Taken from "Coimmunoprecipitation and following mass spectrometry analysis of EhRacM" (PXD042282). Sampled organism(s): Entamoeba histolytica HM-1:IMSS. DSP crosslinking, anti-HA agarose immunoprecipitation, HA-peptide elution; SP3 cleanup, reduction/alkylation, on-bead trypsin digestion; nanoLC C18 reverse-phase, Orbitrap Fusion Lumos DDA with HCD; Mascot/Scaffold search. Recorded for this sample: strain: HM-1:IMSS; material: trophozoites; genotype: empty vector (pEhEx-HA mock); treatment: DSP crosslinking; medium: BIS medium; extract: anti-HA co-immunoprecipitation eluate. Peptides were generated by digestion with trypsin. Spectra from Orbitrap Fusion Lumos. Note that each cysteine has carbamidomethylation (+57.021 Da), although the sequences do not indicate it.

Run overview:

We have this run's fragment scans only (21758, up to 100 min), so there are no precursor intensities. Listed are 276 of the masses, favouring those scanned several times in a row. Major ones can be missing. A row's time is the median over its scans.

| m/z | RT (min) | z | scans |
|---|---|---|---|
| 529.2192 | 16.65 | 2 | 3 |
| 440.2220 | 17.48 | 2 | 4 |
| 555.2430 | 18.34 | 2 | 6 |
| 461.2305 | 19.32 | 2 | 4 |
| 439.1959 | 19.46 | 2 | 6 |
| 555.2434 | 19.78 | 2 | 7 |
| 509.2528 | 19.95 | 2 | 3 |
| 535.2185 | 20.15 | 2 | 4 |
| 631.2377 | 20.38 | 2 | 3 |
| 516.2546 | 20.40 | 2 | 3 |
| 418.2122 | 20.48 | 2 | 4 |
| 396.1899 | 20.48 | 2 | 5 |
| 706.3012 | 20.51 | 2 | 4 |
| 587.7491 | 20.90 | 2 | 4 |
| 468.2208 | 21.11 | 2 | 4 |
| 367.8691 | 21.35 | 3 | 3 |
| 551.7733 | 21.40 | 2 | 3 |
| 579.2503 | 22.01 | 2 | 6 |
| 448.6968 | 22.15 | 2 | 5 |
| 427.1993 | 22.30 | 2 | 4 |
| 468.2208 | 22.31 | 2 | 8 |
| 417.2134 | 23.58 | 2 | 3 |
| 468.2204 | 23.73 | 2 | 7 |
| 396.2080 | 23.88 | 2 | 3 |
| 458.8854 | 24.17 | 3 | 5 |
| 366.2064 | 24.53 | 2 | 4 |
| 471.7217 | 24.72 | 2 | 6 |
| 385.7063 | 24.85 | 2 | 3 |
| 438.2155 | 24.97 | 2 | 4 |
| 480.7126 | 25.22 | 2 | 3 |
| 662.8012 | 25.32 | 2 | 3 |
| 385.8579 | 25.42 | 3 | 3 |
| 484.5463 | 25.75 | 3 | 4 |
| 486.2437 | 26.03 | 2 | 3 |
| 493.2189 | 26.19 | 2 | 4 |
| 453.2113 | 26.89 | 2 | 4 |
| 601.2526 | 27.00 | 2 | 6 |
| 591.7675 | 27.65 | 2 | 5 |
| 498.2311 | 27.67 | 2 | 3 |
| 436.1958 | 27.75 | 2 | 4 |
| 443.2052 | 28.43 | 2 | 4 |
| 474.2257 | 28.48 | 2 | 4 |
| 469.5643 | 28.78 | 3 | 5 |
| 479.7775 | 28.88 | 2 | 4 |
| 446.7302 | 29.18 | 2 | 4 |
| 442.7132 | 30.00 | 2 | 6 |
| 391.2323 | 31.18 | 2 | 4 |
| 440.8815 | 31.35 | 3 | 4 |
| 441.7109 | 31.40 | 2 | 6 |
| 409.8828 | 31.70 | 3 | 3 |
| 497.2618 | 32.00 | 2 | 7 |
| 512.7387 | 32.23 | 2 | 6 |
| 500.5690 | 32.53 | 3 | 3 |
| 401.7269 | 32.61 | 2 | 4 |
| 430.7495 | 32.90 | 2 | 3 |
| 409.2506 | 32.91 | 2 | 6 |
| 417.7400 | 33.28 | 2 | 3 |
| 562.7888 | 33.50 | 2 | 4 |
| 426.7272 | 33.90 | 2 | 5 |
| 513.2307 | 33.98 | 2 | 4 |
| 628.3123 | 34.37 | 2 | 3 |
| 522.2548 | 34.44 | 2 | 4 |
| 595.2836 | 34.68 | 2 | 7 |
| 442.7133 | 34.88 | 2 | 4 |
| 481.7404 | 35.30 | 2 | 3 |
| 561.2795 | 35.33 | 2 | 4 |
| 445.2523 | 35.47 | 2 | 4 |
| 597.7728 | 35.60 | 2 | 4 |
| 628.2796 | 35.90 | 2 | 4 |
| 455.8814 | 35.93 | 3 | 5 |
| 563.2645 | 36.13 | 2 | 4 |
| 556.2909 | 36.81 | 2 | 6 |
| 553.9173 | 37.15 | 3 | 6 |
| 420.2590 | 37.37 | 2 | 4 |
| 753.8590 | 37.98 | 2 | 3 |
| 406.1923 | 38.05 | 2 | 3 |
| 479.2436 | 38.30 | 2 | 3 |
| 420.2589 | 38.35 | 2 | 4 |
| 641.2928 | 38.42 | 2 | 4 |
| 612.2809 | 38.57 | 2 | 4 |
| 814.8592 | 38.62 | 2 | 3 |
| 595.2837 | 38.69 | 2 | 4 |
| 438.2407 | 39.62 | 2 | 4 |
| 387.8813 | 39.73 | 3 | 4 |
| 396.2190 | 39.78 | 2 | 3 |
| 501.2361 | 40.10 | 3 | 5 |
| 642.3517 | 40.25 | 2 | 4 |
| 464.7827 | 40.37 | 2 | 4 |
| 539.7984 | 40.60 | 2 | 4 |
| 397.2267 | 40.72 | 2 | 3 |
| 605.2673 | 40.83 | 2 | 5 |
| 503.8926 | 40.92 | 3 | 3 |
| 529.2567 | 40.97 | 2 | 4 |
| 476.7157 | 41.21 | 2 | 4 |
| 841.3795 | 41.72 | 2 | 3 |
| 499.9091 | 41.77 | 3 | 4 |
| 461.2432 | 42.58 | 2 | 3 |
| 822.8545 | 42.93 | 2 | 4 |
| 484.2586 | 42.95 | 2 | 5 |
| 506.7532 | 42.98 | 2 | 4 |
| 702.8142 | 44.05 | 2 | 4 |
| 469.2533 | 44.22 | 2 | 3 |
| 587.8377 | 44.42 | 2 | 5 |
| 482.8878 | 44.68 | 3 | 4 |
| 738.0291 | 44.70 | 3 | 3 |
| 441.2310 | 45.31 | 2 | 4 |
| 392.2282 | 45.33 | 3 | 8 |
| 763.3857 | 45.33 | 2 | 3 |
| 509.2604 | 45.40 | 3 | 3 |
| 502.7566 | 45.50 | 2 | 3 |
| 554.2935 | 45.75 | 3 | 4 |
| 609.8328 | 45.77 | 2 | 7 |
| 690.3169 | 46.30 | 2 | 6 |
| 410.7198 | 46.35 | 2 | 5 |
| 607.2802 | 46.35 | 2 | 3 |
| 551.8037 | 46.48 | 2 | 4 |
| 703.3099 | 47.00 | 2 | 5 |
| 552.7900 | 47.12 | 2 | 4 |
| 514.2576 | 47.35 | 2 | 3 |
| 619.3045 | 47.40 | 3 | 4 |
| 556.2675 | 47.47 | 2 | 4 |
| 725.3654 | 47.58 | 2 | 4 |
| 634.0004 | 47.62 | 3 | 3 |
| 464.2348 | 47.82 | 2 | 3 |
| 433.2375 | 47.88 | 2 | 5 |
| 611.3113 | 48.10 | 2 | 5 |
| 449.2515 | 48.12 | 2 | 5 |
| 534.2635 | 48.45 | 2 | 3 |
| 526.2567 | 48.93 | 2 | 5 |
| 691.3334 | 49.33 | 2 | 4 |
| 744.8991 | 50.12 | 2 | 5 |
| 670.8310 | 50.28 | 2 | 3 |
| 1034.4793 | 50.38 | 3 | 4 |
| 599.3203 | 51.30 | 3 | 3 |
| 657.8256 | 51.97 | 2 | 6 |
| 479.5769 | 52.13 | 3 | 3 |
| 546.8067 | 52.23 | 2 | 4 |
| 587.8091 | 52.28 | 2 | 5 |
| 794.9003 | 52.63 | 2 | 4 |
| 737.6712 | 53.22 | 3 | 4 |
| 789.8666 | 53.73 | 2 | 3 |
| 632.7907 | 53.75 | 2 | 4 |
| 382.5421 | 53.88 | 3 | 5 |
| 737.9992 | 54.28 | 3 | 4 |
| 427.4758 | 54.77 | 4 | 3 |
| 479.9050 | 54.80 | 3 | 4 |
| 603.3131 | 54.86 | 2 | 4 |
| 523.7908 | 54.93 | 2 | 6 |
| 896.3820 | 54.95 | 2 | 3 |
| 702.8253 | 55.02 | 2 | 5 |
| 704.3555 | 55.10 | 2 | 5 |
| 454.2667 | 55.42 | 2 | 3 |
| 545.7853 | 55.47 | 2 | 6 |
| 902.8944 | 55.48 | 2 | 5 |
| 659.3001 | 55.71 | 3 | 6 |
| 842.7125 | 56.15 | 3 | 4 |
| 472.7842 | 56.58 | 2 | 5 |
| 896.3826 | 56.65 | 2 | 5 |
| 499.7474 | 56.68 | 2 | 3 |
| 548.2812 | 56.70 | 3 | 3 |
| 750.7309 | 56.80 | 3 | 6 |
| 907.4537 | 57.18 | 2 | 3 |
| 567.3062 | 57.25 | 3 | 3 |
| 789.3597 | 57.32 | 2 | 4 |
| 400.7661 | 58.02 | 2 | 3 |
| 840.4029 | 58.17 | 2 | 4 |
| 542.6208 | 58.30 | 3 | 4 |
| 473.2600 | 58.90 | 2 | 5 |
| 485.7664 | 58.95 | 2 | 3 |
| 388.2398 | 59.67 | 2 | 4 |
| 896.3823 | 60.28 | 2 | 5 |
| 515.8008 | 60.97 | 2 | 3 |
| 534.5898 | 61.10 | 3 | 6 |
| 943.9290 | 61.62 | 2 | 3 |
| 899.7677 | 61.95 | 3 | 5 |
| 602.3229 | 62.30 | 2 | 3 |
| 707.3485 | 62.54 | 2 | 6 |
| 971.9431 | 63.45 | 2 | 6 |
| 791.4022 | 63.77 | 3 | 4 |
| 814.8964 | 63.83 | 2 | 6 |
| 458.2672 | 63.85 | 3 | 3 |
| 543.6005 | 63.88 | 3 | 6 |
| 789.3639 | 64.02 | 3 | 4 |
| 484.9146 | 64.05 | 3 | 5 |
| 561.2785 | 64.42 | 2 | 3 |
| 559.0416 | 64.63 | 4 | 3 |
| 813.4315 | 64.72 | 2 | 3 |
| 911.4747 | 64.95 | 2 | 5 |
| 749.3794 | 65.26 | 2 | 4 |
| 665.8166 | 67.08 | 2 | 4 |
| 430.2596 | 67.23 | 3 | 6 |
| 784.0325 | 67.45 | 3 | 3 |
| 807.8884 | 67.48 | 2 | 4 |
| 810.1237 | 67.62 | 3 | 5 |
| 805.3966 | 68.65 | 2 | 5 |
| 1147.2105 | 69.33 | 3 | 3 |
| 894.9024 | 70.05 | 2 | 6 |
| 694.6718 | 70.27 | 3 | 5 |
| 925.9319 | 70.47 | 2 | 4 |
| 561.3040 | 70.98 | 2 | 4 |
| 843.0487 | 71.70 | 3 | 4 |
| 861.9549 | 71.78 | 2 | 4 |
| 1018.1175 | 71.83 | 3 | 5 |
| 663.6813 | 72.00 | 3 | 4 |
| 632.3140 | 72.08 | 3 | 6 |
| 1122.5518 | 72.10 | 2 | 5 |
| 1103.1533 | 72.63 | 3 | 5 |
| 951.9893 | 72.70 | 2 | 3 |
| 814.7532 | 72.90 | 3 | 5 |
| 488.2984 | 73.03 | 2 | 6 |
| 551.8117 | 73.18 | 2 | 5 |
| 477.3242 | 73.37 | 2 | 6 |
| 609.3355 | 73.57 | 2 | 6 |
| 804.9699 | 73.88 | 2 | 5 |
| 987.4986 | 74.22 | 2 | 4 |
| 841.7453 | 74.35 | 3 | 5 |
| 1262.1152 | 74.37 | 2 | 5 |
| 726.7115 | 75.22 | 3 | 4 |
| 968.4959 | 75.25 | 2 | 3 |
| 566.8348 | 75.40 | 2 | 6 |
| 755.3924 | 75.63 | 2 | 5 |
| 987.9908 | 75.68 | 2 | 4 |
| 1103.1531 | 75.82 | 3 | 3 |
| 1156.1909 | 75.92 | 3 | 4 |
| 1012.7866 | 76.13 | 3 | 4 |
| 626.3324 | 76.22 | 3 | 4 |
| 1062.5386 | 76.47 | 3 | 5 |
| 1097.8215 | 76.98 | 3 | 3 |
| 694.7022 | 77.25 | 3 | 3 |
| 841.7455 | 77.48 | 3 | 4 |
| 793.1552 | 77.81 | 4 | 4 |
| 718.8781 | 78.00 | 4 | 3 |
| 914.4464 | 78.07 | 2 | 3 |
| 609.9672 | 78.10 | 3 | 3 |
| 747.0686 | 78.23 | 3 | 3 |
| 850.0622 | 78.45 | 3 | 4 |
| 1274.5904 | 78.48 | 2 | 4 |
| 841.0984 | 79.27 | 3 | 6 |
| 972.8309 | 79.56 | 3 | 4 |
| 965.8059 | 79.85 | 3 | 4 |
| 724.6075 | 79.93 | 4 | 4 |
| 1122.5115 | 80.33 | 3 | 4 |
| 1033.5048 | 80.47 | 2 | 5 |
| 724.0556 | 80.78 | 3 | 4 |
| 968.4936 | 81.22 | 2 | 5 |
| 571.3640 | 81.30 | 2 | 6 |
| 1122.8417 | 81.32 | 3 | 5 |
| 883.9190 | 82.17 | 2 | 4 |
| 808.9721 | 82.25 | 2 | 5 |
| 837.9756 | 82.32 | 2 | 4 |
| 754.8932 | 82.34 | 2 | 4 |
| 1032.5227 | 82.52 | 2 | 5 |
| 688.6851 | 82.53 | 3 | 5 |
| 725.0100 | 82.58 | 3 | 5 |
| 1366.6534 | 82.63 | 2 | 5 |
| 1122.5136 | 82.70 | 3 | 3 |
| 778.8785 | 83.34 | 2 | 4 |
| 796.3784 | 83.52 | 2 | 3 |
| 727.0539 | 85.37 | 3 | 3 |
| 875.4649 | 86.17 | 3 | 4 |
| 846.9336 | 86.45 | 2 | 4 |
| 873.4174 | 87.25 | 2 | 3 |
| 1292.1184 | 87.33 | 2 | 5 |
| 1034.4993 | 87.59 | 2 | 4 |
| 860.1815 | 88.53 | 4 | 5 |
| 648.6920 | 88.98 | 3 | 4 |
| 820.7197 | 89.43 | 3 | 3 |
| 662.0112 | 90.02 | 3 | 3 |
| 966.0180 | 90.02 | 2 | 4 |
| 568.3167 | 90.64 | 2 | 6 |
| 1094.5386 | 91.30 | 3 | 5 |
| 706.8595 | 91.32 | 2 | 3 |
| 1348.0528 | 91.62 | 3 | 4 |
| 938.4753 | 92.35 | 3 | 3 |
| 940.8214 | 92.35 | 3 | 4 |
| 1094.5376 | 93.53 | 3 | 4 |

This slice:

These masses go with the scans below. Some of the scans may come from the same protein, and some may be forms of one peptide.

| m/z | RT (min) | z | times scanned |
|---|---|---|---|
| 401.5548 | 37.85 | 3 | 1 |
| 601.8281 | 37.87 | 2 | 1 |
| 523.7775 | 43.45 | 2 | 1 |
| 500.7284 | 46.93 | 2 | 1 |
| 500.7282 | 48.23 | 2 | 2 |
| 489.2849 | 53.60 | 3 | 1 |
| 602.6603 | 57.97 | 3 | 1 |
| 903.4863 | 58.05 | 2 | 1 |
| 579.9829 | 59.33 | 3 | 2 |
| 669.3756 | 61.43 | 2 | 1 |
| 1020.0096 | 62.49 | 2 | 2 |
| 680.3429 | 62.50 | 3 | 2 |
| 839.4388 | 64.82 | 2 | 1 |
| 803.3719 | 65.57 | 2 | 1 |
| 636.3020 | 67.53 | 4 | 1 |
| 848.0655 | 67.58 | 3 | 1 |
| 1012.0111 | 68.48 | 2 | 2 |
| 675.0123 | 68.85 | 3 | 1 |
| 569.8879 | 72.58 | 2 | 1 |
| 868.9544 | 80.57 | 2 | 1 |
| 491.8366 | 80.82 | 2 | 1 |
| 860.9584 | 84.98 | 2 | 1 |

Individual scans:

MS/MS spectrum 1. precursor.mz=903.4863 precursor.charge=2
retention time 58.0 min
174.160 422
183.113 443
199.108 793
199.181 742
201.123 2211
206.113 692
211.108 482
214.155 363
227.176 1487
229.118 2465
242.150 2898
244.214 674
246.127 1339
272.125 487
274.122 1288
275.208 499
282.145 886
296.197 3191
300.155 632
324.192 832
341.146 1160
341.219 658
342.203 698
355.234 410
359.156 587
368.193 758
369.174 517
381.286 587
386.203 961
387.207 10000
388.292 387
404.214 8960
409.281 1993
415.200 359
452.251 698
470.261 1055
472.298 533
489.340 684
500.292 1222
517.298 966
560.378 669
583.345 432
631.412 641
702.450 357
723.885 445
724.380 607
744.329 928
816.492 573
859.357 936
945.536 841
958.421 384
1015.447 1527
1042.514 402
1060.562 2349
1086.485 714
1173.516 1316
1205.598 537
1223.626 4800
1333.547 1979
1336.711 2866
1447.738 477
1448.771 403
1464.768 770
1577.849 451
Fragment assignments: y2+ +KK at 275.208 | y3+ +L at 388.292 | y4+ +T at 489.340 | y5+ +A at 560.378 | y6+ +A at 631.412 | y7+ +A at 702.450 | y8+ +N at 816.492 | y9+ +E at 945.536 | y10+ +D at 1060.562 | y11+ +Y at 1223.626 | y12+ +L at 1336.711 | y13+ +Q at 1464.768 | y14+ +L at 1577.849 | b2+ +EV at 229.118 | b3+ +L at 342.203 | b4+ +Q at 470.261 | b5+ +L at 583.345 | y13-NH3+ at 1447.738 | y13-H2O++ at 723.885 | y13-NH3++ at 724.380 | b2-H2O+ at 211.108 | b3-H2O+ at 324.192 | b4-H2O+ at 452.251 | a2+ at 201.123 | VLQ internal at 341.219 | LQL internal at 355.234
Best match: EVLQLYDENAAATLKK
Certainty: very strong

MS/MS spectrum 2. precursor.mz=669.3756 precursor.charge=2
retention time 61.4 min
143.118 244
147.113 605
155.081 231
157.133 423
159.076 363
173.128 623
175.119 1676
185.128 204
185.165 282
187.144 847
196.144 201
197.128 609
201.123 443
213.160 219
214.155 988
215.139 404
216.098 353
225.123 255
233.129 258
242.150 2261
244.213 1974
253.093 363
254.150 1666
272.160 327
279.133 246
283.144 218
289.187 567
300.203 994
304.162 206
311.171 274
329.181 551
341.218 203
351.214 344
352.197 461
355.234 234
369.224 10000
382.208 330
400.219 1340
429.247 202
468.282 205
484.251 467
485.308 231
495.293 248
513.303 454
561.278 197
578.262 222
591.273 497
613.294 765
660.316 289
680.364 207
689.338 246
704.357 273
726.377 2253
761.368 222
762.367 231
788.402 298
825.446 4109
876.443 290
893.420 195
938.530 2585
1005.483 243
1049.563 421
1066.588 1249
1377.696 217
Fragment assignments: y1+ +R at 175.119 | y3+ +PP at 369.224 | y4+ +D at 484.251 | y5+ +E at 613.294 | y6+ +I at 726.377 | y7+ +V at 825.446 | y8+ +I at 938.530 | b2+ +AS at 159.076 | b3+ +I at 272.160 | b4+ +Q at 400.219 | b5+ +I at 513.303 | y3-H2O+ at 351.214 | y3-NH3+ at 352.197 | b3-H2O+ at 254.150 | b4-H2O+ at 382.208 | b5-H2O+ at 495.293 | a5+ at 485.308 | SI-CO internal at 173.128 | IV-CO internal at 185.165 | SI internal at 201.123 | IV internal at 213.160 | IQ-CO internal at 214.155 | IQ internal at 242.150 | SIQ-H2O internal at 311.171 | SIQ internal at 329.181 | QIV internal at 341.218 | IQI internal at 355.234
Best match: ASIQIVIEDPPR
Certainty: very strong

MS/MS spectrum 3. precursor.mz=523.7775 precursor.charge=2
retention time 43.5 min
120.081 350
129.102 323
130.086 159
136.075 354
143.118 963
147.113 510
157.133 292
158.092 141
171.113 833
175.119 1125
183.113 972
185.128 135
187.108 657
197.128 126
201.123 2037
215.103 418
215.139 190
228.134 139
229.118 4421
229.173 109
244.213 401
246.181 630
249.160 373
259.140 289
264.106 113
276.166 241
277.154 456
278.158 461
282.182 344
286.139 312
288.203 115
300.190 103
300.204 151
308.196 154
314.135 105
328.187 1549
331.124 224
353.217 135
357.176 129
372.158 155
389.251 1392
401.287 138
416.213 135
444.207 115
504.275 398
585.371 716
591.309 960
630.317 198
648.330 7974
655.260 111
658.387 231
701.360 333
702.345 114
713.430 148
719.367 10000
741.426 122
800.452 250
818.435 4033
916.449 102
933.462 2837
Fragment assignments: y1+ +R at 175.119 | y2+ +T at 276.166 | y3+ +I at 389.251 | y4+ +D at 504.275 | y5+ +S at 591.309 | y6+ +G at 648.330 | y7+ +A at 719.367 | y8+ +V at 818.435 | y9+ +D at 933.462 | b2+ +LD at 229.118 | b3+ +V at 328.187 | y1-NH3+ at 158.092 | y2-NH3+ at 259.140 | y6-H2O+ at 630.317 | y7-H2O+ at 701.360 | y7-NH3+ at 702.345 | a2+ at 201.123 | a3+ at 300.190 | VA-CO internal at 143.118 | VA internal at 171.113 | DV-CO internal at 187.108 | IT-H2O internal at 197.128 | DV internal at 215.103 | IT internal at 215.139 | VAG internal at 228.134 | DVA internal at 286.139 | AGSD internal at 331.124
Best match: LDVAGSDITR
Certainty: very strong

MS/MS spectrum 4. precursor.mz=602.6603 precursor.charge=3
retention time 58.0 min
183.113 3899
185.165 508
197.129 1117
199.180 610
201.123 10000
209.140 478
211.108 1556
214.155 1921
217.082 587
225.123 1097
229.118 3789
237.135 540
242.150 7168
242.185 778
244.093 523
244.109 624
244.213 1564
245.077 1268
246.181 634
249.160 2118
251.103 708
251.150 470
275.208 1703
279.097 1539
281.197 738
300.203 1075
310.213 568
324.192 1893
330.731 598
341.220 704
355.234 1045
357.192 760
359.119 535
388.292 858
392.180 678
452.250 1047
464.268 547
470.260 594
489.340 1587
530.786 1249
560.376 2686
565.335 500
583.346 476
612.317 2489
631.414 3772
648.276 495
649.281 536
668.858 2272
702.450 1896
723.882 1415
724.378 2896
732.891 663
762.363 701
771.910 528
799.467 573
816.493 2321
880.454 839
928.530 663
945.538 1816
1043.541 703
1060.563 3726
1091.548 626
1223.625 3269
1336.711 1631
The same neutral mass as scan 1, at another charge and at about the same time. Shared peaks include scan 1's y5+, y6+, y7+, y8+, y9+, y10+, y11+ and y12+.
Fragment assignments: y2+ +KK at 275.208 | y3+ +L at 388.292 | y4+ +T at 489.340 | y5+ +A at 560.376 | y6+ +A at 631.414 | y7+ +A at 702.450 | y8+ +N at 816.493 | y9+ +E at 945.538 | y10+ +D at 1060.563 | y10++ at 530.786 | y11+ +Y at 1223.625 | y11++ at 612.317 | y12+ +L at 1336.711 | y12++ at 668.858 | y13++ +Q at 732.891 | b2+ +EV at 229.118 | b4+ +LQ at 470.260 | b5+ +L at 583.346 | y8-NH3+ at 799.467 | y9-H2O++ at 464.268 | y10-NH3+ at 1043.541 | y13-H2O++ at 723.882 | y13-NH3++ at 724.378 | b2-H2O+ at 211.108 | b3-H2O+ at 324.192 | b4-H2O+ at 452.250 | b5-H2O+ at 565.335 | a2+ at 201.123 | LQ-CO internal at 214.155 | DE-CO internal at 217.082 | LQ internal at 242.150 | LK internal at 242.185 | EN internal at 244.093 | DE internal at 245.077 | YD-CO internal at 251.103 | YD internal at 279.097 | VLQ internal at 341.220 | LQL internal at 355.234 | DEN internal at 359.119 | LYD internal at 392.180
Best match: EVLQLYDENAAATLKK
Certainty: very strong

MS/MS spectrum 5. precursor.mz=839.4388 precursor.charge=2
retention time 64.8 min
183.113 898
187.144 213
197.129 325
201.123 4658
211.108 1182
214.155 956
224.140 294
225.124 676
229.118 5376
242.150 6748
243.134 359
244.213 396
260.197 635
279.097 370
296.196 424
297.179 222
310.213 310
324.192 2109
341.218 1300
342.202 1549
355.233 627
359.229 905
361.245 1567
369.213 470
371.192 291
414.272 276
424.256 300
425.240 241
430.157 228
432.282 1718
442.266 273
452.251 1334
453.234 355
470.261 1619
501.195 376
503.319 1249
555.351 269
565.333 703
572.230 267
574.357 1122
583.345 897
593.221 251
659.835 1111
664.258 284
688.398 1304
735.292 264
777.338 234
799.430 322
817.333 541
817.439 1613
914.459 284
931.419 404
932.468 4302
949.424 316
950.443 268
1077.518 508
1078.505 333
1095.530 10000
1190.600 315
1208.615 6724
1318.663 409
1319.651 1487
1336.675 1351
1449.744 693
Relative to scan 1, this peptide measures about 128.10 Da lighter. Shared peaks include that scan's b2+, b3+, b4+ and b5+. Shifted by that mass: scan 1's y3+ to 260.197 (y2+ here), y4+ to 361.245 (y3+ here), y5+ to 432.282 (y4+ here), y6+ to 503.319 (y5+ here), y7+ to 574.357 (y6+ here).
Fragment assignments: y2+ +LK at 260.197 | y3+ +T at 361.245 | y4+ +A at 432.282 | y5+ +A at 503.319 | y6+ +A at 574.357 | y7+ +N at 688.398 | y8+ +E at 817.439 | y9+ +D at 932.468 | y10+ +Y at 1095.530 | y11+ +L at 1208.615 | y12+ +Q at 1336.675 | b2+ +EV at 229.118 | b3+ +L at 342.202 | b4+ +Q at 470.261 | b5+ +L at 583.345 | y4-H2O+ at 414.272 | y8-H2O+ at 799.430 | y9-H2O+ at 914.459 | y10-H2O+ at 1077.518 | y10-NH3+ at 1078.505 | y11-H2O+ at 1190.600 | y12-H2O+ at 1318.663 | y12-NH3+ at 1319.651 | y12-H2O++ at 659.835 | b2-H2O+ at 211.108 | b3-H2O+ at 324.192 | b4-H2O+ at 452.251 | b4-NH3+ at 453.234 | b5-H2O+ at 565.333 | a2+ at 201.123 | a4+ at 442.266 | a5+ at 555.351 | LQ-CO internal at 214.155 | LQ internal at 242.150 | YD internal at 279.097 | VLQ internal at 341.218 | LQL internal at 355.233 | DENA internal at 430.157
Best match: EVLQLYDENAAATLK
Certainty: very strong

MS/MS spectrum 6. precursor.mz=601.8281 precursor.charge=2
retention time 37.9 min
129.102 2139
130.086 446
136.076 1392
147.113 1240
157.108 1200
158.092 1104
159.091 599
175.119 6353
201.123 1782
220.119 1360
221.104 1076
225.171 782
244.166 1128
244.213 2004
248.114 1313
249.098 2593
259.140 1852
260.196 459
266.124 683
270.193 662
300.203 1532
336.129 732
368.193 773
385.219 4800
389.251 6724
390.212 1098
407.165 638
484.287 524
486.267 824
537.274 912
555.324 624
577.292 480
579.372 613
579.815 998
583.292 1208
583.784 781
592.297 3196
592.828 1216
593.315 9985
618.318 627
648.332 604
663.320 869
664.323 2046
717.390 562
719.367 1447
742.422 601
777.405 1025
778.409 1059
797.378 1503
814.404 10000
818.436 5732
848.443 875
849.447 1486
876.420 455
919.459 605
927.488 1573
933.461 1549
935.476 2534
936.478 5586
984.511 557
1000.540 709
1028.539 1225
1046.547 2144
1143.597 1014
Against scan 3, the neutral mass is about 156.10 Da heavier. The peaks in common include scan 3's y1+, y3+, y6+, y7+, y8+ and y9+. Shifted by that mass: that scan's b2+ to 385.219 (b3+ here), b3+ to 484.287 (b4+ here).
Fragment assignments: y1+ +R at 175.119 | y3+ +IT at 389.251 | y6+ +GSD at 648.332 | y7+ +A at 719.367 | y8+ +V at 818.436 | y9+ +D at 933.461 | y10+ +L at 1046.547 | b2+ +RL at 270.193 | b3+ +D at 385.219 | b4+ +V at 484.287 | b5+ +A at 555.324 | b8+ +GSD at 814.404 | b9+ +I at 927.488 | b10+ +T at 1028.539 | y1-H2O+ at 157.108 | y1-NH3+ at 158.092 | y2-NH3+ at 259.140 | y4-H2O+ at 486.267 | b3-NH3+ at 368.193 | b8-NH3+ at 797.378 | a10+ at 1000.540 | prec-H2O++ at 592.828 | prec-NH3++ at 593.315
Best match: RLDVAGSDITR
Certainty: very strong

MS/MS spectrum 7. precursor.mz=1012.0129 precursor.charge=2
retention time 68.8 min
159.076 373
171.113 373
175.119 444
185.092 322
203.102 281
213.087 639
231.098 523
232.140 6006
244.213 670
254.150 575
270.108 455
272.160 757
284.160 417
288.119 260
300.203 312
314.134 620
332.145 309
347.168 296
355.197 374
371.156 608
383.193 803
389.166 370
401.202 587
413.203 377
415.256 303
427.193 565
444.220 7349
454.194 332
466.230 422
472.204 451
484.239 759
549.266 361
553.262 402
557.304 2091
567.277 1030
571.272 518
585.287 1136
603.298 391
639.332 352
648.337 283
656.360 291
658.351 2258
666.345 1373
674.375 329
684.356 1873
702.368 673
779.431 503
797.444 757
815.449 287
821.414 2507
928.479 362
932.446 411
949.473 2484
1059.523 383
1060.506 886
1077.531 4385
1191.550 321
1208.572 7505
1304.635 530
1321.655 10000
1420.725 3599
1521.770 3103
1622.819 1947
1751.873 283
Fragment assignments: y1+ +R at 175.119 | y2+ +G at 232.140 | y3+ +D at 347.168 | y4+ +P at 444.220 | y5+ +L at 557.304 | y6+ +T at 658.351 | y7+ +Y at 821.414 | y8+ +Q at 949.473 | y9+ +Q at 1077.531 | y10+ +M at 1208.572 | y11+ +L at 1321.655 | y12+ +V at 1420.725 | y13+ +T at 1521.770 | y14+ +T at 1622.819 | y15+ +E at 1751.873 | b2+ +LG at 171.113 | b3+ +T at 272.160 | b4+ +E at 401.202 | b6+ +TT at 603.298 | b7+ +V at 702.368 | b8+ +L at 815.449 | y4-NH3+ at 427.193 | y8-NH3+ at 932.446 | y9-H2O+ at 1059.523 | y9-NH3+ at 1060.506 | y10-NH3+ at 1191.550 | y11-NH3+ at 1304.635 | b3-H2O+ at 254.150 | b4-H2O+ at 383.193 | b5-H2O+ at 484.239 | b6-H2O+ at 585.287 | b7-H2O+ at 684.356 | b8-H2O+ at 797.444 | b9-H2O+ at 928.479 | a7+ at 674.375 | GT internal at 159.076 | PD-CO internal at 185.092 | TT internal at 203.102 | PD internal at 213.087 | TE internal at 231.098 | PDG internal at 270.108 | GTE internal at 288.119 | TET-H2O internal at 314.134 | TET internal at 332.145 | GTET internal at 389.166 | TTVL internal at 415.256
Best match: LGTETTVLMQQYTLPDGR
Certainty: very strong

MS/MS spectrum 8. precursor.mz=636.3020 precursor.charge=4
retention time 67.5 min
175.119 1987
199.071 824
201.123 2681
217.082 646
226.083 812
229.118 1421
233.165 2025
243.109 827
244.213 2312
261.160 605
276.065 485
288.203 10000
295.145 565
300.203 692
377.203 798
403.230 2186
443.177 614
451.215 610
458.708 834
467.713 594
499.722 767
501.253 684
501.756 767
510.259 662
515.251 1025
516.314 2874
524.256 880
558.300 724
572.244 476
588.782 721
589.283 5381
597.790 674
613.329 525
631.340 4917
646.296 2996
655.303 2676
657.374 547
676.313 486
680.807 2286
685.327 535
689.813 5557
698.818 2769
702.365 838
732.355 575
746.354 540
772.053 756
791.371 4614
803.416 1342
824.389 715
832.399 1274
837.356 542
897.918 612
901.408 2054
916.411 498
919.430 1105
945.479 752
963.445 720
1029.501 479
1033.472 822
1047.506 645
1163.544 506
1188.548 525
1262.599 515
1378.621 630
Fragment assignments: y1+ +R at 175.119 | y2+ +L at 288.203 | y3+ +D at 403.230 | y4+ +L at 516.314 | y5+ +D at 631.340 | y6+ +C at 791.371 | y7+ +Q at 919.430 | y8+ +N at 1033.472 | b2+ +ES at 217.082 | b8++ at 467.713 | b9+ +L at 1047.506 | b9++ at 524.256 | b10++ +F at 597.790 | b11++ +D at 655.303 | b12++ +S at 698.818 | y5-H2O+ at 613.329 | y7-H2O++ at 451.215 | b2-H2O+ at 199.071 | b8-H2O+ at 916.411 | b8-H2O++ at 458.708 | b9-H2O+ at 1029.501 | b9-H2O++ at 515.251 | b10-H2O++ at 588.782 | b11-H2O++ at 646.296 | b12-H2O+ at 1378.621 | b12-H2O++ at 689.813 | b13-H2O++ at 746.354 | SL internal at 201.123 | DL internal at 229.118 | LF-CO internal at 233.165 | NQ internal at 243.109 | LF internal at 261.160 | CD internal at 276.065
Best match: ESLGIHHCLFDSINQCDLDLR
Certainty: very strong

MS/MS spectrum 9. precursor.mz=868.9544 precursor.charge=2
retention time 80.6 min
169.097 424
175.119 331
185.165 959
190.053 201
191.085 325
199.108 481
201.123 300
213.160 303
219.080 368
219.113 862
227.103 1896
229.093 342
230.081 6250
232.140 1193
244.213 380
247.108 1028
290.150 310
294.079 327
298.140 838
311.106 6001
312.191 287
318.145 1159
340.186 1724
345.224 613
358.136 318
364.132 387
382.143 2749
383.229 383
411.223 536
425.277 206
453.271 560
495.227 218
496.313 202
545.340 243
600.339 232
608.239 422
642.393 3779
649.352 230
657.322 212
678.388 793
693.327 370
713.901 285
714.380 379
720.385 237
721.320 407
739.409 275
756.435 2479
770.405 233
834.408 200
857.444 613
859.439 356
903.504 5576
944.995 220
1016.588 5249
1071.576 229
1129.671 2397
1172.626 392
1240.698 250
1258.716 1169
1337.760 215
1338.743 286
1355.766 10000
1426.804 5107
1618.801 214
Fragment assignments: y1+ +R at 175.119 | y2+ +G at 232.140 | y3+ +I at 345.224 | y5+ +SL at 545.340 | y6+ +P at 642.393 | y7+ +N at 756.435 | y8+ +F at 903.504 | y9+ +L at 1016.588 | y10+ +I at 1129.671 | y11+ +E at 1258.716 | y12+ +P at 1355.766 | y12++ at 678.388 | y13+ +A at 1426.804 | y13++ at 713.901 | b2+ +YM(ox) at 311.106 | b3+ +A at 382.143 | b5+ +PE at 608.239 | b6+ +I at 721.320 | b7+ +L at 834.408 | y7-NH3+ at 739.409 | y11-H2O+ at 1240.698 | y12-H2O+ at 1337.760 | y12-NH3+ at 1338.743 | b2-CH4SO+ at 247.108 | b3-CH4SO+ at 318.145 | b3-H2O+ at 364.132 | b6-CH4SO+ at 657.322 | b7-CH4SO+ at 770.405 | a6+ at 693.327 | AP internal at 169.097 | M(ox)A-CO internal at 191.085 | PE-CO internal at 199.108 | SL internal at 201.123 | M(ox)A internal at 219.080 | PE internal at 227.103 | APE internal at 298.140 | PEI internal at 340.186 | APEI internal at 411.223 | PEIL internal at 453.271 | PEILF internal at 600.339 | PEILFN internal at 714.380
Best match: YM(ox)APEILFNPSLIGR
Certainty: very strong
Likely co-fragmented peptide: VINNEFGIVEGLM(ox)TTIHATTATQK, 3+, precursor 868.78. Ions: b2+ at 213.160 | y6+ at 649.352 | y7+ at 720.385 | y8+ at 857.444 | y10+ at 1071.576 | y11+ at 1172.626 | y15+ at 1618.801

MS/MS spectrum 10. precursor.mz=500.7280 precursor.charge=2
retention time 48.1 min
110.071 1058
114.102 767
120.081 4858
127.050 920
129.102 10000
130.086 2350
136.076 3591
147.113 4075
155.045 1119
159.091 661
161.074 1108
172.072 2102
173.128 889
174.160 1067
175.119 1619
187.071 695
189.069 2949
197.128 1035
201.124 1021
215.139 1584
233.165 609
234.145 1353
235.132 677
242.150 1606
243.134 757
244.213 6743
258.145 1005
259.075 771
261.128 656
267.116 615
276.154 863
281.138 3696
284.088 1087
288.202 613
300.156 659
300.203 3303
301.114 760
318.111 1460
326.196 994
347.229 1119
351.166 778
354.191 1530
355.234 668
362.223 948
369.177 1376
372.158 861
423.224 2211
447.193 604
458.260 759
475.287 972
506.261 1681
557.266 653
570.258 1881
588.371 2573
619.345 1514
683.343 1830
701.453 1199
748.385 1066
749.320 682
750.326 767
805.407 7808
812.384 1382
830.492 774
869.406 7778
Fragment assignments: y1+ +K at 147.113 | y2+ +E at 276.154 | y3+ +F at 423.224 | y4+ +M(ox) at 570.258 | y5+ +I at 683.343 | y6+ +E at 812.384 | y7+ +G at 869.406 | b2+ +MG at 189.069 | b3+ +E at 318.111 | y1-H2O+ at 129.102 | y1-NH3+ at 130.086 | y2-H2O+ at 258.145 | y4-CH4SO+ at 506.261 | y5-CH4SO+ at 619.345 | y6-CH4SO+ at 748.385 | y7-CH4SO+ at 805.407 | a2+ at 161.074 | GEI internal at 300.156 | GEIM(ox) internal at 447.193 | Imm-F at 120.081
Best match: MGEIM(ox)FEK
Certainty: very strong
Likely co-fragmented peptide: GNELIQISK, 2+, precursor 501.29. Ions: b2+ at 172.072 | y2+ at 234.145 | b3+ at 301.114 | y3+ at 347.229 | y4+ at 475.287 | y5+ at 588.371 | y6+ at 701.453 | y7+ at 830.492

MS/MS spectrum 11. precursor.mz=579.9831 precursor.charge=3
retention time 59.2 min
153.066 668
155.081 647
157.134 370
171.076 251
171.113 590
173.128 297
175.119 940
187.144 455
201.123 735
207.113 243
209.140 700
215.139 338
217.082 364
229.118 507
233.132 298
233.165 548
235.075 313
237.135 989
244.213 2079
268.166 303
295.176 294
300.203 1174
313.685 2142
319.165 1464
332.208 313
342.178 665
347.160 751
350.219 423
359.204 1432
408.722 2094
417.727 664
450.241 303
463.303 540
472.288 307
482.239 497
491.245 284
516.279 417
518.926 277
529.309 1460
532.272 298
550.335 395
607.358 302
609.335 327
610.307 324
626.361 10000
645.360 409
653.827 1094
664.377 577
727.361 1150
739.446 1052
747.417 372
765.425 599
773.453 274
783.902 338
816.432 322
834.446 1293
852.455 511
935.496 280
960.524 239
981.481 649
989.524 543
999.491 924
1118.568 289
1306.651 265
Fragment assignments: y1+ +R at 175.119 | y3+ +PS at 359.204 | y4+ +L at 472.288 | y5+ +G at 529.309 | y6+ +P at 626.361 | y6++ at 313.685 | y7+ +L at 739.446 | b2+ +HV at 237.135 | b3+ +L at 350.219 | b4+ +L at 463.303 | b5+ +S at 550.335 | b6+ +G at 607.358 | b7+ +G at 664.377 | b8+ +T at 765.425 | b9+ +S at 852.455 | b10+ +M(ox) at 999.491 | y3-NH3+ at 342.178 | y6-NH3+ at 609.335 | b3-H2O+ at 332.208 | b6-H2O++ at 295.176 | b8-H2O+ at 747.417 | b9-H2O+ at 834.446 | b9-H2O++ at 417.727 | b10-CH4SO+ at 935.496 | b10-H2O+ at 981.481 | b10-H2O++ at 491.245 | a2+ at 209.140 | PG internal at 155.081 | GL internal at 171.113 | LS-CO internal at 173.128 | LS internal at 201.123 | SM(ox) internal at 235.075 | LPG internal at 268.166
Best match: HVLLSGGTSM(ox)LPGLPSR
Certainty: very strong

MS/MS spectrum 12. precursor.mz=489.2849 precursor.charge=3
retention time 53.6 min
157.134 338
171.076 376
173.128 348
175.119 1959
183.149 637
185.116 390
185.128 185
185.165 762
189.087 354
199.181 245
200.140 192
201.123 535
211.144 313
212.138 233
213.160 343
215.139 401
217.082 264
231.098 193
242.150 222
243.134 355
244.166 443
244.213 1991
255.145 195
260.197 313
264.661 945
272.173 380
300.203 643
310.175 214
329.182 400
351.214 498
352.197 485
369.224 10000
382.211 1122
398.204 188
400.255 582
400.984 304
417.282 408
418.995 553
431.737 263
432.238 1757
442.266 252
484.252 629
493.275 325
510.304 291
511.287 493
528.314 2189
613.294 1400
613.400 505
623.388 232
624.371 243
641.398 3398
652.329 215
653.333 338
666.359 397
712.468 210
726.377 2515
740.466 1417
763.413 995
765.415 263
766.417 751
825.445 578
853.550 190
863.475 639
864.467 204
Compared with scan 2, this peptide measures about 128.10 Da heavier. Shared peaks include scan 2's y1+, y3+, y4+, y5+, y6+ and y7+. Moved by the same mass: scan 2's b3+ to 400.255 (b4+ here), b4+ to 528.314 (b5+ here), b5+ to 641.398 (b6+ here).
Fragment assignments: y1+ +R at 175.119 | y2+ +P at 272.173 | y3+ +P at 369.224 | y3++ at 185.116 | y4+ +D at 484.252 | y5+ +E at 613.294 | y6+ +I at 726.377 | y7+ +V at 825.445 | b2+ +KA at 200.140 | b4+ +SI at 400.255 | b5+ +Q at 528.314 | b5++ at 264.661 | b6+ +I at 641.398 | b7+ +V at 740.466 | b8+ +I at 853.550 | y2-NH3+ at 255.145 | y3-H2O+ at 351.214 | y3-NH3+ at 352.197 | b5-H2O+ at 510.304 | b5-NH3+ at 511.287 | b6-H2O+ at 623.388 | b6-NH3+ at 624.371 | a6+ at 613.400 | a7+ at 712.468 | SI-CO internal at 173.128 | IV-CO internal at 185.165 | SI internal at 201.123 | IV internal at 213.160 | IE-CO internal at 215.139 | IQ internal at 242.150 | IE internal at 243.134 | SIQ internal at 329.182 | SIQI internal at 442.266
Best match: KASIQIVIEDPPR
Certainty: very strong

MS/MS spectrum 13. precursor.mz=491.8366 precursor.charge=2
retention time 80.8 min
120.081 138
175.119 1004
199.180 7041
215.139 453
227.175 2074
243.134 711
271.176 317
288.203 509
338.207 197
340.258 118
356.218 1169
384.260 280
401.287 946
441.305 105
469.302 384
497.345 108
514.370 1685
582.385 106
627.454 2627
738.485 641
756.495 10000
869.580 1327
Fragment assignments: y1+ +R at 175.119 | y2+ +I at 288.203 | y3+ +L at 401.287 | y4+ +L at 514.370 | y5+ +L at 627.454 | y6+ +E at 756.495 | y7+ +I at 869.580 | b2+ +LI at 227.175 | b3+ +E at 356.218 | b4+ +L at 469.302 | b5+ +L at 582.385 | y2-NH3+ at 271.176 | y3-NH3+ at 384.260 | y4-NH3+ at 497.345 | y6-H2O+ at 738.485 | b3-H2O+ at 338.207 | a2+ at 199.180 | a4+ at 441.305 | IE-CO internal at 215.139 | IE internal at 243.134 | LLL internal at 340.258
Best match: LIELLLIR
Certainty: very strong

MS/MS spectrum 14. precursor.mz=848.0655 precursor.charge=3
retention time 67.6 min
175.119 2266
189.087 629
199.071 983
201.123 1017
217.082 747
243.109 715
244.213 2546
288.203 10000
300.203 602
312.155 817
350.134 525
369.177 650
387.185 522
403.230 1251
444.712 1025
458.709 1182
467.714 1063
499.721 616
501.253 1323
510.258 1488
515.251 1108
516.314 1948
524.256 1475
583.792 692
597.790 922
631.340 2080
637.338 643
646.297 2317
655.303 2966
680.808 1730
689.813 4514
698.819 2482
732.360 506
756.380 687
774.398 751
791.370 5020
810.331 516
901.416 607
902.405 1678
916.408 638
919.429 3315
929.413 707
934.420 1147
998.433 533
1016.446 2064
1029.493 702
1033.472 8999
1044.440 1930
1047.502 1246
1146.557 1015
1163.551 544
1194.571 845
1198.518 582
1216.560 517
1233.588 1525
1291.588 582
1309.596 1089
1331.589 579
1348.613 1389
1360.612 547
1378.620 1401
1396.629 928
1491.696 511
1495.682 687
The same neutral mass as scan 8, at another charge and at about the same time. Shared peaks include that scan's y1+, y2+, y3+, y4+, y5+, y6+, y7+ and y8+.
Fragment assignments: y1+ +R at 175.119 | y2+ +L at 288.203 | y3+ +D at 403.230 | y4+ +L at 516.314 | y5+ +D at 631.340 | y6+ +C at 791.370 | y7+ +Q at 919.429 | y8+ +N at 1033.472 | y9+ +I at 1146.557 | y10+ +S at 1233.588 | y11+ +D at 1348.613 | y12+ +F at 1495.682 | y19++ at 1163.551 | b2+ +ES at 217.082 | b4+ +LG at 387.185 | b8+ at 934.420 | b8++ at 467.714 | b9+ +L at 1047.502 | b9++ at 524.256 | b10+ +F at 1194.571 | b10++ at 597.790 | b11+ +D at 1309.596 | b11++ at 655.303 | b12+ +S at 1396.629 | b12++ at 698.819 | y7-H2O+ at 901.416 | y7-NH3+ at 902.405 | y8-NH3+ at 1016.446 | y10-NH3+ at 1216.560 | y11-NH3+ at 1331.589 | b2-H2O+ at 199.071 | b3-H2O+ at 312.155 | b4-H2O+ at 369.177 | b7-H2O+ at 756.380 | b8-H2O+ at 916.408 | b8-H2O++ at 458.709 | b9-H2O+ at 1029.493 | b9-H2O++ at 515.251 | b11-H2O+ at 1291.588 | b11-H2O++ at 646.297 | b12-H2O+ at 1378.620 | b12-H2O++ at 689.813 | b13-H2O+ at 1491.696 | a2+ at 189.087 | SL internal at 201.123 | NQ internal at 243.109 | FDS internal at 350.134
Best match: ESLGIHHCLFDSINQCDLDLR
Certainty: very strong

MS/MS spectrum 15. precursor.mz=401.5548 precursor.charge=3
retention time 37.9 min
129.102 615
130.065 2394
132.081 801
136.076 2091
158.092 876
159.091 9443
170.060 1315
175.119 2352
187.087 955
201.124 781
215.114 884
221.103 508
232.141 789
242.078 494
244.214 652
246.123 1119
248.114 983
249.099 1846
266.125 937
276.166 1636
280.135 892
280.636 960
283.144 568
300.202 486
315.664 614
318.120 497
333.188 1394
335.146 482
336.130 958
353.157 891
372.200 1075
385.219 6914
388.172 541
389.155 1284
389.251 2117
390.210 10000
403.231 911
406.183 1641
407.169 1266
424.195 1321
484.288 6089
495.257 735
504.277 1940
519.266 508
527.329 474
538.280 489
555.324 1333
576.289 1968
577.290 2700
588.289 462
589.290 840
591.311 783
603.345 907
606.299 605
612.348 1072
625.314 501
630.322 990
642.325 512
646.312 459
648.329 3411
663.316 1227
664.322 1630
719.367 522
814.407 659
The same neutral mass as scan 6, in a different charge state and at about the same time. Recurring here: scan 6's b3+, b4+, b5+, b8+, y1+, y3+, y6+ and y7+.
Fragment assignments: y1+ +R at 175.119 | y2+ +T at 276.166 | y3+ +I at 389.251 | y4+ +D at 504.277 | y5+ +S at 591.311 | y6+ +G at 648.329 | y7+ +A at 719.367 | b3+ +RLD at 385.219 | b4+ +V at 484.288 | b5+ +A at 555.324 | b6+ +G at 612.348 | b8+ +SD at 814.407 | y1-NH3+ at 158.092 | y6-H2O+ at 630.322 | y6-H2O++ at 315.664 | a5+ at 527.329
Best match: RLDVAGSDITR
Certainty: very strong
Likely co-fragmented peptide: QHSAISWGTGR, 3+, precursor 400.54. Ions: y2+ at 232.141 | b2+ at 266.125 | y3+ at 333.188 | b3+ at 353.157 | y4+ at 390.210 | b4+ at 424.195 | y5+ at 576.289 | y6+ at 663.316

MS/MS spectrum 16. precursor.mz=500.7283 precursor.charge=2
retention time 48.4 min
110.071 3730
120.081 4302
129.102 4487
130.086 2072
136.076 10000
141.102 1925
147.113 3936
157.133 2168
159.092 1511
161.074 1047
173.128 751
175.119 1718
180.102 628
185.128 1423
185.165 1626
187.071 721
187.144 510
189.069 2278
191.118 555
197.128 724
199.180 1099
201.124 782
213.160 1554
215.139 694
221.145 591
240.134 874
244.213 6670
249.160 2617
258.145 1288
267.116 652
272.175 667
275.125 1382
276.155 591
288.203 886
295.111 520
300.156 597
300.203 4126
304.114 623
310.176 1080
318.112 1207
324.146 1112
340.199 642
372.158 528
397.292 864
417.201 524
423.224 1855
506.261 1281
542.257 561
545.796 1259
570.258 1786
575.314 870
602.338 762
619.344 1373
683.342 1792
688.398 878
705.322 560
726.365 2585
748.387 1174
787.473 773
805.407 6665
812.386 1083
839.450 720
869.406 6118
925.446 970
Same precursor as scan 10 and at about the same time. Recurring here: that scan's b3+, y1+, y2+, y3+, y4+, y5+, y6+ and y7+.
Fragment assignments: y1+ +K at 147.113 | y2+ +E at 276.155 | y3+ +F at 423.224 | y4+ +M(ox) at 570.258 | y5+ +I at 683.342 | y6+ +E at 812.386 | y7+ +G at 869.406 | b2+ +MG at 189.069 | b3+ +E at 318.112 | y1-H2O+ at 129.102 | y1-NH3+ at 130.086 | y2-H2O+ at 258.145 | y4-CH4SO+ at 506.261 | y5-CH4SO+ at 619.344 | y6-CH4SO+ at 748.387 | y7-CH4SO+ at 805.407 | a2+ at 161.074 | GEI internal at 300.156 | Imm-F at 120.081
Best match: MGEIM(ox)FEK
Certainty: very strong

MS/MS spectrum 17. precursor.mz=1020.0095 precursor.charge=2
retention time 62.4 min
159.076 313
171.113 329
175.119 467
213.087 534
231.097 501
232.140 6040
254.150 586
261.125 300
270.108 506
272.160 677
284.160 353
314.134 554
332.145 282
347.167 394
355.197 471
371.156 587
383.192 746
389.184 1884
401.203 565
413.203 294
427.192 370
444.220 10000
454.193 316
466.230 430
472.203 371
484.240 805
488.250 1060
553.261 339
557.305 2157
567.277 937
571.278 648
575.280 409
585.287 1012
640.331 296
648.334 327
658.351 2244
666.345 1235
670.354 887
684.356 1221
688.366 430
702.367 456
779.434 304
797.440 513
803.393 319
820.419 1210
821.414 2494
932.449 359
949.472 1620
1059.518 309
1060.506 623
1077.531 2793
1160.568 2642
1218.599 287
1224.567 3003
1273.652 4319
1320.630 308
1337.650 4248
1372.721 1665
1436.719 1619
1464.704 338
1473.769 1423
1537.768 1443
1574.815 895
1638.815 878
Against scan 7, this peptide measures about 15.99 Da heavier. Recurring here: scan 7's y2+, y3+, y4+, y5+, y6+, y7+, y8+ and y9+. Moved by the same mass: that scan's y10+ to 1224.567, y11+ to 1337.650, y12+ to 1436.719, y13+ to 1537.768, y14+ to 1638.815.
Fragment assignments: y1+ +R at 175.119 | y2+ +G at 232.140 | y3+ +D at 347.167 | y4+ +P at 444.220 | y5+ +L at 557.305 | y6+ +T at 658.351 | y7+ +Y at 821.414 | y8+ +Q at 949.472 | y9+ +Q at 1077.531 | y10+ +M(ox) at 1224.567 | y11+ +L at 1337.650 | y12+ +V at 1436.719 | y13+ +T at 1537.768 | y14+ +T at 1638.815 | b2+ +LG at 171.113 | b3+ +T at 272.160 | b4+ +E at 401.203 | b7+ +TTV at 702.367 | b11+ at 1218.599 | y4-NH3+ at 427.192 | y8-NH3+ at 932.449 | y9-H2O+ at 1059.518 | y9-NH3+ at 1060.506 | y10-CH4SO+ at 1160.568 | y11-CH4SO+ at 1273.652 | y11-NH3+ at 1320.630 | y12-CH4SO+ at 1372.721 | y13-CH4SO+ at 1473.769 | y14-CH4SO+ at 1574.815 | b3-H2O+ at 254.150 | b4-H2O+ at 383.192 | b5-H2O+ at 484.240 | b6-H2O+ at 585.287 | b7-H2O+ at 684.356 | b8-H2O+ at 797.440 | b13-H2O+ at 1464.704 | GT internal at 159.076 | PD internal at 213.087 | TE internal at 231.097 | LM(ox) internal at 261.125 | PDG internal at 270.108 | TET-H2O internal at 314.134 | TET internal at 332.145 | LM(ox)Q internal at 389.184 | VLM(ox)Q internal at 488.250
Best match: LGTETTVLM(ox)QQYTLPDGR
Certainty: very strong

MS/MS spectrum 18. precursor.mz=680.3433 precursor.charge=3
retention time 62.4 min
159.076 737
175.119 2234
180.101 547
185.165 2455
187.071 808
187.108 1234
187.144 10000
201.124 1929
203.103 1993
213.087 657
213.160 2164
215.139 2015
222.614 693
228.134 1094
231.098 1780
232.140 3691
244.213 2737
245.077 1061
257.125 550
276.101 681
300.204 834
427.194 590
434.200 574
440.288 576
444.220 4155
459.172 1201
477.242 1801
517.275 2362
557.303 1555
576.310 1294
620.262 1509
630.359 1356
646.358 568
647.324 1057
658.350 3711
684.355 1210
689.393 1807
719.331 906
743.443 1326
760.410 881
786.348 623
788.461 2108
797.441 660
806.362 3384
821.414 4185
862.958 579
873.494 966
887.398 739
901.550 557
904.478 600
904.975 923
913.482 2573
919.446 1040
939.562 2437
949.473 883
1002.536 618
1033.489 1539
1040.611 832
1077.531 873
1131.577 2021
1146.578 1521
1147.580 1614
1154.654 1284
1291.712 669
The same neutral mass as scan 17, at another charge and at about the same time. Shared peaks include that scan's y1+, y2+, y4+, y5+, y6+, y7+, y8+ and y9+.
Fragment assignments: y1+ +R at 175.119 | y2+ +G at 232.140 | y4+ +PD at 444.220 | y4++ at 222.614 | y5+ +L at 557.303 | y6+ +T at 658.350 | y7+ +Y at 821.414 | y8+ +Q at 949.473 | y9+ +Q at 1077.531 | y4-NH3+ at 427.194 | b7-H2O+ at 684.355 | b8-H2O+ at 797.441
Best match: LGTETTVLM(ox)QQYTLPDGR
Certainty: strong
Likely co-fragmented peptide: TITGFQTHNTPVLIGVGER, 3+, precursor 680.70. Ions: b2+ at 215.139 | y5+ at 517.275 | y6+ at 630.359 | y7+ at 743.443 | y9+ at 939.562 | y10+ at 1040.611 | y11+ at 1154.654 | y12+ at 1291.712

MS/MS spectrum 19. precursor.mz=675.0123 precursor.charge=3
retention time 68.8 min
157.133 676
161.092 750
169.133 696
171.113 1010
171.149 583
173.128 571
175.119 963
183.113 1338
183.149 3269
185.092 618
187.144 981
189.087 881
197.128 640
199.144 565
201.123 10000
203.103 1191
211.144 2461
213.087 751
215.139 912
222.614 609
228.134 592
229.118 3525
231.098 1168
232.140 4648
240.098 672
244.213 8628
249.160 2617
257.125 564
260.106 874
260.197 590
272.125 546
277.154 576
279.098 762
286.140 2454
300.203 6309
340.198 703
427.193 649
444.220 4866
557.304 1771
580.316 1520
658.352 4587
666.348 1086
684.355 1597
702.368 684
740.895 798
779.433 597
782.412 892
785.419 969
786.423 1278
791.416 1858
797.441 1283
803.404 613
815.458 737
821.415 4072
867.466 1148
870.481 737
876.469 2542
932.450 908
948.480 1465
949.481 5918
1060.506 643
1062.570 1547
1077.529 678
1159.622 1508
Same neutral mass as scan 7, in a different charge state and at about the same time. Recurring here: that scan's y1+, y2+, y4+, y5+, y6+, y7+, y8+ and y9+.
Fragment assignments: y1+ +R at 175.119 | y2+ +G at 232.140 | y4+ +PD at 444.220 | y4++ at 222.614 | y5+ +L at 557.304 | y6+ +T at 658.352 | y7+ +Y at 821.415 | y8+ +Q at 949.481 | y9+ +Q at 1077.529 | b2+ +LG at 171.113 | b7+ at 702.368 | b8+ +L at 815.458 | y4-NH3+ at 427.193 | y7-H2O+ at 803.404 | y8-NH3+ at 932.450 | y9-NH3+ at 1060.506 | b7-H2O+ at 684.355 | b8-H2O+ at 797.441
Best match: LGTETTVLMQQYTLPDGR
Certainty: very strong

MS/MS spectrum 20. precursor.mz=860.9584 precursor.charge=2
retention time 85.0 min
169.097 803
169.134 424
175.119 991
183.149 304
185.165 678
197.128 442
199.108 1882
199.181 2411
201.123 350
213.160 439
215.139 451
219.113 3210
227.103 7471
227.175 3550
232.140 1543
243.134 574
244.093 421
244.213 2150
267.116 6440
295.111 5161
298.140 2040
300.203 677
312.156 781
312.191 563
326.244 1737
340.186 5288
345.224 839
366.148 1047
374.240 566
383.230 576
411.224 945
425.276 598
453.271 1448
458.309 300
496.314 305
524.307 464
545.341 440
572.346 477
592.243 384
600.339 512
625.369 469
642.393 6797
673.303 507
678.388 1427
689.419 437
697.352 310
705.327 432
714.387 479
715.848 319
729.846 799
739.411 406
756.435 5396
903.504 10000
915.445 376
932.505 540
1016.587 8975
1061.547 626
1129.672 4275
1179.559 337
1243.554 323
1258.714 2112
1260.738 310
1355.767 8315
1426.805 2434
Relative to scan 9, the neutral mass is about 15.99 Da lighter. Shared peaks include that scan's y7+, y8+, y9+, y10+, y11+, y12+, y12++ and y13+. Moved by the same mass: that scan's b2+ to 295.111, b3+ to 366.148, b5+ to 592.243, b6+ to 705.327.
Fragment assignments: y1+ +R at 175.119 | y2+ +G at 232.140 | y3+ +I at 345.224 | y4+ +L at 458.309 | y5+ +S at 545.341 | y6+ +P at 642.393 | y7+ +N at 756.435 | y8+ +F at 903.504 | y9+ +L at 1016.587 | y10+ +I at 1129.672 | y11+ +E at 1258.714 | y12+ +P at 1355.767 | y12++ at 678.388 | y13+ +A at 1426.805 | b2+ +YM at 295.111 | b3+ +A at 366.148 | b5+ +PE at 592.243 | b6+ +I at 705.327 | y6-NH3+ at 625.369 | y7-NH3+ at 739.411 | a2+ at 267.116 | AP internal at 169.097 | PE-CO internal at 199.108 | IL-CO internal at 199.181 | SL internal at 201.123 | EI-CO internal at 215.139 | PE internal at 227.103 | IL internal at 227.175 | EI internal at 243.134 | APE internal at 298.140 | PEI internal at 340.186 | APEI internal at 411.224 | PEIL internal at 453.271 | PEILF internal at 600.339 | PEILFN internal at 714.387
Best match: YMAPEILFNPSLIGR
Certainty: very strong

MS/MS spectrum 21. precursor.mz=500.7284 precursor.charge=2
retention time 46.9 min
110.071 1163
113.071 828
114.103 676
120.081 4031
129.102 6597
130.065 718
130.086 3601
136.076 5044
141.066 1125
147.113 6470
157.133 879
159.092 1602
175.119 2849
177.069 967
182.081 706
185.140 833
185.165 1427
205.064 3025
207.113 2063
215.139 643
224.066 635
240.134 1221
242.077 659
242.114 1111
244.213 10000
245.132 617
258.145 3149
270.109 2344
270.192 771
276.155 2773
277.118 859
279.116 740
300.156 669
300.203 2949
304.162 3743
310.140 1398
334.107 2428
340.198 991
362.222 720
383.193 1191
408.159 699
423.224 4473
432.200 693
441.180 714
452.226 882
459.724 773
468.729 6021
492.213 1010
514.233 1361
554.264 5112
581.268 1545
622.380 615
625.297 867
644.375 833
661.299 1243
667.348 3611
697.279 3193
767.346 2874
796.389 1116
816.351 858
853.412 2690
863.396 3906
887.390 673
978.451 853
Same precursor as scan 16. A modification may sit on another residue here, which would move the fragments between the two sites. Shared peaks include scan 16's y1+, y2+ and y3+.
Fragment assignments: y1+ +K at 147.113 | y2+ +E at 276.155 | y3+ +F at 423.224 | y4+ +M at 554.264 | y5+ +I at 667.348 | y6+ +E at 796.389 | y7+ +G at 853.412 | b2+ +M(ox)G at 205.064 | b3+ +E at 334.107 | y1-H2O+ at 129.102 | y1-NH3+ at 130.086 | y2-H2O+ at 258.145 | b2-CH4SO+ at 141.066 | b3-CH4SO+ at 270.109 | b4-CH4SO+ at 383.193 | b5-CH4SO+ at 514.233 | b6-CH4SO+ at 661.299 | a2+ at 177.069 | prec-CH4SO++ at 468.729 | prec-NH3++ at 492.213 | GEI internal at 300.156 | MFE internal at 408.159 | Imm-F at 120.081
Best match: M(ox)GEIMFEK
Certainty: very strong

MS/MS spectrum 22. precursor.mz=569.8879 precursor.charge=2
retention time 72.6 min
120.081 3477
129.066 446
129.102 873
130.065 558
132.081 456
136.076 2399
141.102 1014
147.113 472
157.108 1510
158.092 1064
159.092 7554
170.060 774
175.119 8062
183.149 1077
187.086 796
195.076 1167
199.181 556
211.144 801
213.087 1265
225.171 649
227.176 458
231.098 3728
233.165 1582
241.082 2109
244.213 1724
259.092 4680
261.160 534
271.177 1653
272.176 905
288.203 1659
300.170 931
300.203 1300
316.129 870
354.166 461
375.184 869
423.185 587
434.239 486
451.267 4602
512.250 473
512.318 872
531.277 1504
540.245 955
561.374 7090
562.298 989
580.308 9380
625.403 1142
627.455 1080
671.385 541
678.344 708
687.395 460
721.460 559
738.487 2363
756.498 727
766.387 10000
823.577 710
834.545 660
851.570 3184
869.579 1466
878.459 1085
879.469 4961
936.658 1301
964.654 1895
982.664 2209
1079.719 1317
Compared with scan 13, the neutral mass is about 156.10 Da heavier. Recurring here: that scan's y1+, y2+, y5+, y6+ and y7+. Shifted by that mass: that scan's b3+ to 512.318 (b4+ here), b4+ to 625.403 (b5+ here), b5+ to 738.487 (b6+ here).
Fragment assignments: y1+ +R at 175.119 | y2+ +I at 288.203 | y5+ +LLL at 627.455 | y6+ +E at 756.498 | y7+ +I at 869.579 | y8+ +L at 982.664 | b4+ at 512.318 | b5+ +L at 625.403 | b6+ +L at 738.487 | b7+ +L at 851.570 | b8+ +I at 964.654 | y1-H2O+ at 157.108 | y1-NH3+ at 158.092 | y2-NH3+ at 271.177 | b6-NH3+ at 721.460 | b7-NH3+ at 834.545 | a7+ at 823.577 | a8+ at 936.658 | prec-NH3++ at 561.374
Best match: RLIELLLIR
Certainty: very strong
Likely co-fragmented peptide: EELWEYLR, 2+, precursor 569.28. Ions: b2+ at 259.092 | y3+ at 451.267 | y4+ at 580.308 | y5+ at 766.387 | y6+ at 879.469

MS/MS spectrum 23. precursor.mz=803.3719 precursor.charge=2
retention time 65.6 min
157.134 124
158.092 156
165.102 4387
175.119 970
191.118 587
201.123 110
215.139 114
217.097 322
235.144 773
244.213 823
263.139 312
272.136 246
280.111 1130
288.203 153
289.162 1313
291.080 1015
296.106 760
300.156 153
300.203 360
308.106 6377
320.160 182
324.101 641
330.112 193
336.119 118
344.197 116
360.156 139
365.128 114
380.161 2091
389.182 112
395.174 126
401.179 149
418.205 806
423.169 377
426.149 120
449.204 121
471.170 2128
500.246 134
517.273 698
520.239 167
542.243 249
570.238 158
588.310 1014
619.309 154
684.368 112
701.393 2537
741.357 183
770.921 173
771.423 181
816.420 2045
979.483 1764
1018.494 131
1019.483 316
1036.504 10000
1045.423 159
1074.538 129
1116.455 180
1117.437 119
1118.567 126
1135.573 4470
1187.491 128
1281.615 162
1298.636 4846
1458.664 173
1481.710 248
Fragment assignments: y1+ +R at 175.119 | y2+ +N at 289.162 | y3+ +E at 418.205 | y4+ +V at 517.273 | y5+ +A at 588.310 | y6+ +L at 701.393 | y7+ +D at 816.420 | y8+ +Y at 979.483 | y9+ +G at 1036.504 | y10+ +V at 1135.573 | y11+ +Y at 1298.636 | y12+ +C at 1458.664 | b2+ +FC at 308.106 | b3+ +Y at 471.170 | b4+ +V at 570.238 | y1-NH3+ at 158.092 | y2-NH3+ at 272.136 | y3-NH3+ at 401.179 | y4-NH3+ at 500.246 | y6-NH3+ at 684.368 | y9-H2O+ at 1018.494 | y9-NH3+ at 1019.483 | y11-NH3+ at 1281.615 | a2+ at 280.111 | a4+ at 542.243 | YV-CO internal at 235.144 | YV internal at 263.139 | CY-CO internal at 296.106 | DLA internal at 300.156 | YVG internal at 320.160 | CY internal at 324.101 | GYD internal at 336.119 | CYV internal at 423.169 | GYDL internal at 449.204
Best match: FCYVGYDLAVENR
Certainty: very strong

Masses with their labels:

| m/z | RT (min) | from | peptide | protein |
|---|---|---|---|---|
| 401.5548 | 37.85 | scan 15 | RLDVAGSDITR | Actin-related protein 2 (C4M5I6) |
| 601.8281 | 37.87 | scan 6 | RLDVAGSDITR | Actin-related protein 2 (C4M5I6) |
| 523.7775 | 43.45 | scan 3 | LDVAGSDITR | Actin-related protein 2 (C4M5I6) |
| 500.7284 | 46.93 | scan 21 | M(ox)GEIMFEK | Actin-related protein 2 (C4M5I6) |
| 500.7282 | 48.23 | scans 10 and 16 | MGEIM(ox)FEK | Actin-related protein 2 (C4M5I6) |
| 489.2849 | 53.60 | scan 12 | KASIQIVIEDPPR | Actin-related protein 2 (C4M5I6) |
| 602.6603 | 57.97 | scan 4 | EVLQLYDENAAATLKK | Actin-related protein 2 (C4M5I6) |
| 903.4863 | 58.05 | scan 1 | EVLQLYDENAAATLKK | Actin-related protein 2 (C4M5I6) |
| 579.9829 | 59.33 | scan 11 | HVLLSGGTSM(ox)LPGLPSR | Actin-related protein 2 (C4M5I6) |
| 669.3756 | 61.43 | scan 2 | ASIQIVIEDPPR | Actin-related protein 2 (C4M5I6) |
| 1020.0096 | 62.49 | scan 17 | LGTETTVLM(ox)QQYTLPDGR | Actin-related protein 2 (C4M5I6) |
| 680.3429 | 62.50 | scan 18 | LGTETTVLM(ox)QQYTLPDGR | Actin-related protein 2 (C4M5I6) |
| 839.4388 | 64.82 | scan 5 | EVLQLYDENAAATLK | Actin-related protein 2 (C4M5I6) |
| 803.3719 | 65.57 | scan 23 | FCYVGYDLAVENR | Actin-related protein 2 (C4M5I6) |
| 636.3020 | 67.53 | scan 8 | ESLGIHHCLFDSINQCDLDLR | Actin-related protein 2 (C4M5I6) |
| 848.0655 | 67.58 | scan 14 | ESLGIHHCLFDSINQCDLDLR | Actin-related protein 2 (C4M5I6) |
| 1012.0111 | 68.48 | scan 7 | LGTETTVLMQQYTLPDGR | Actin-related protein 2 (C4M5I6) |
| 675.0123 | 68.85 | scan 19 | LGTETTVLMQQYTLPDGR | Actin-related protein 2 (C4M5I6) |
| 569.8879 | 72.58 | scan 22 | RLIELLLIR | Actin-related protein 2 (C4M5I6) |
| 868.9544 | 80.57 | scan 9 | YM(ox)APEILFNPSLIGR | Actin-related protein 2 (C4M5I6) |
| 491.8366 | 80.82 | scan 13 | LIELLLIR | Actin-related protein 2 (C4M5I6) |
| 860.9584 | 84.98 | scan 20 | YMAPEILFNPSLIGR | Actin-related protein 2 (C4M5I6) |

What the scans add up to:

- Scans 1, 2, 3, 4, 5, 6, 7, 8, 9, 10, 11, 12, 13, 14, 15, 16, 17, 18, 19, 20, 21, 22 and 23: 14 peptides of Actin-related protein 2 (EHI_111050, C4M5I6). These scans cover residues 117-124, 174-193, 213-243, 252-287, 293-309, 313-328 and 346-358 of its 401 residues.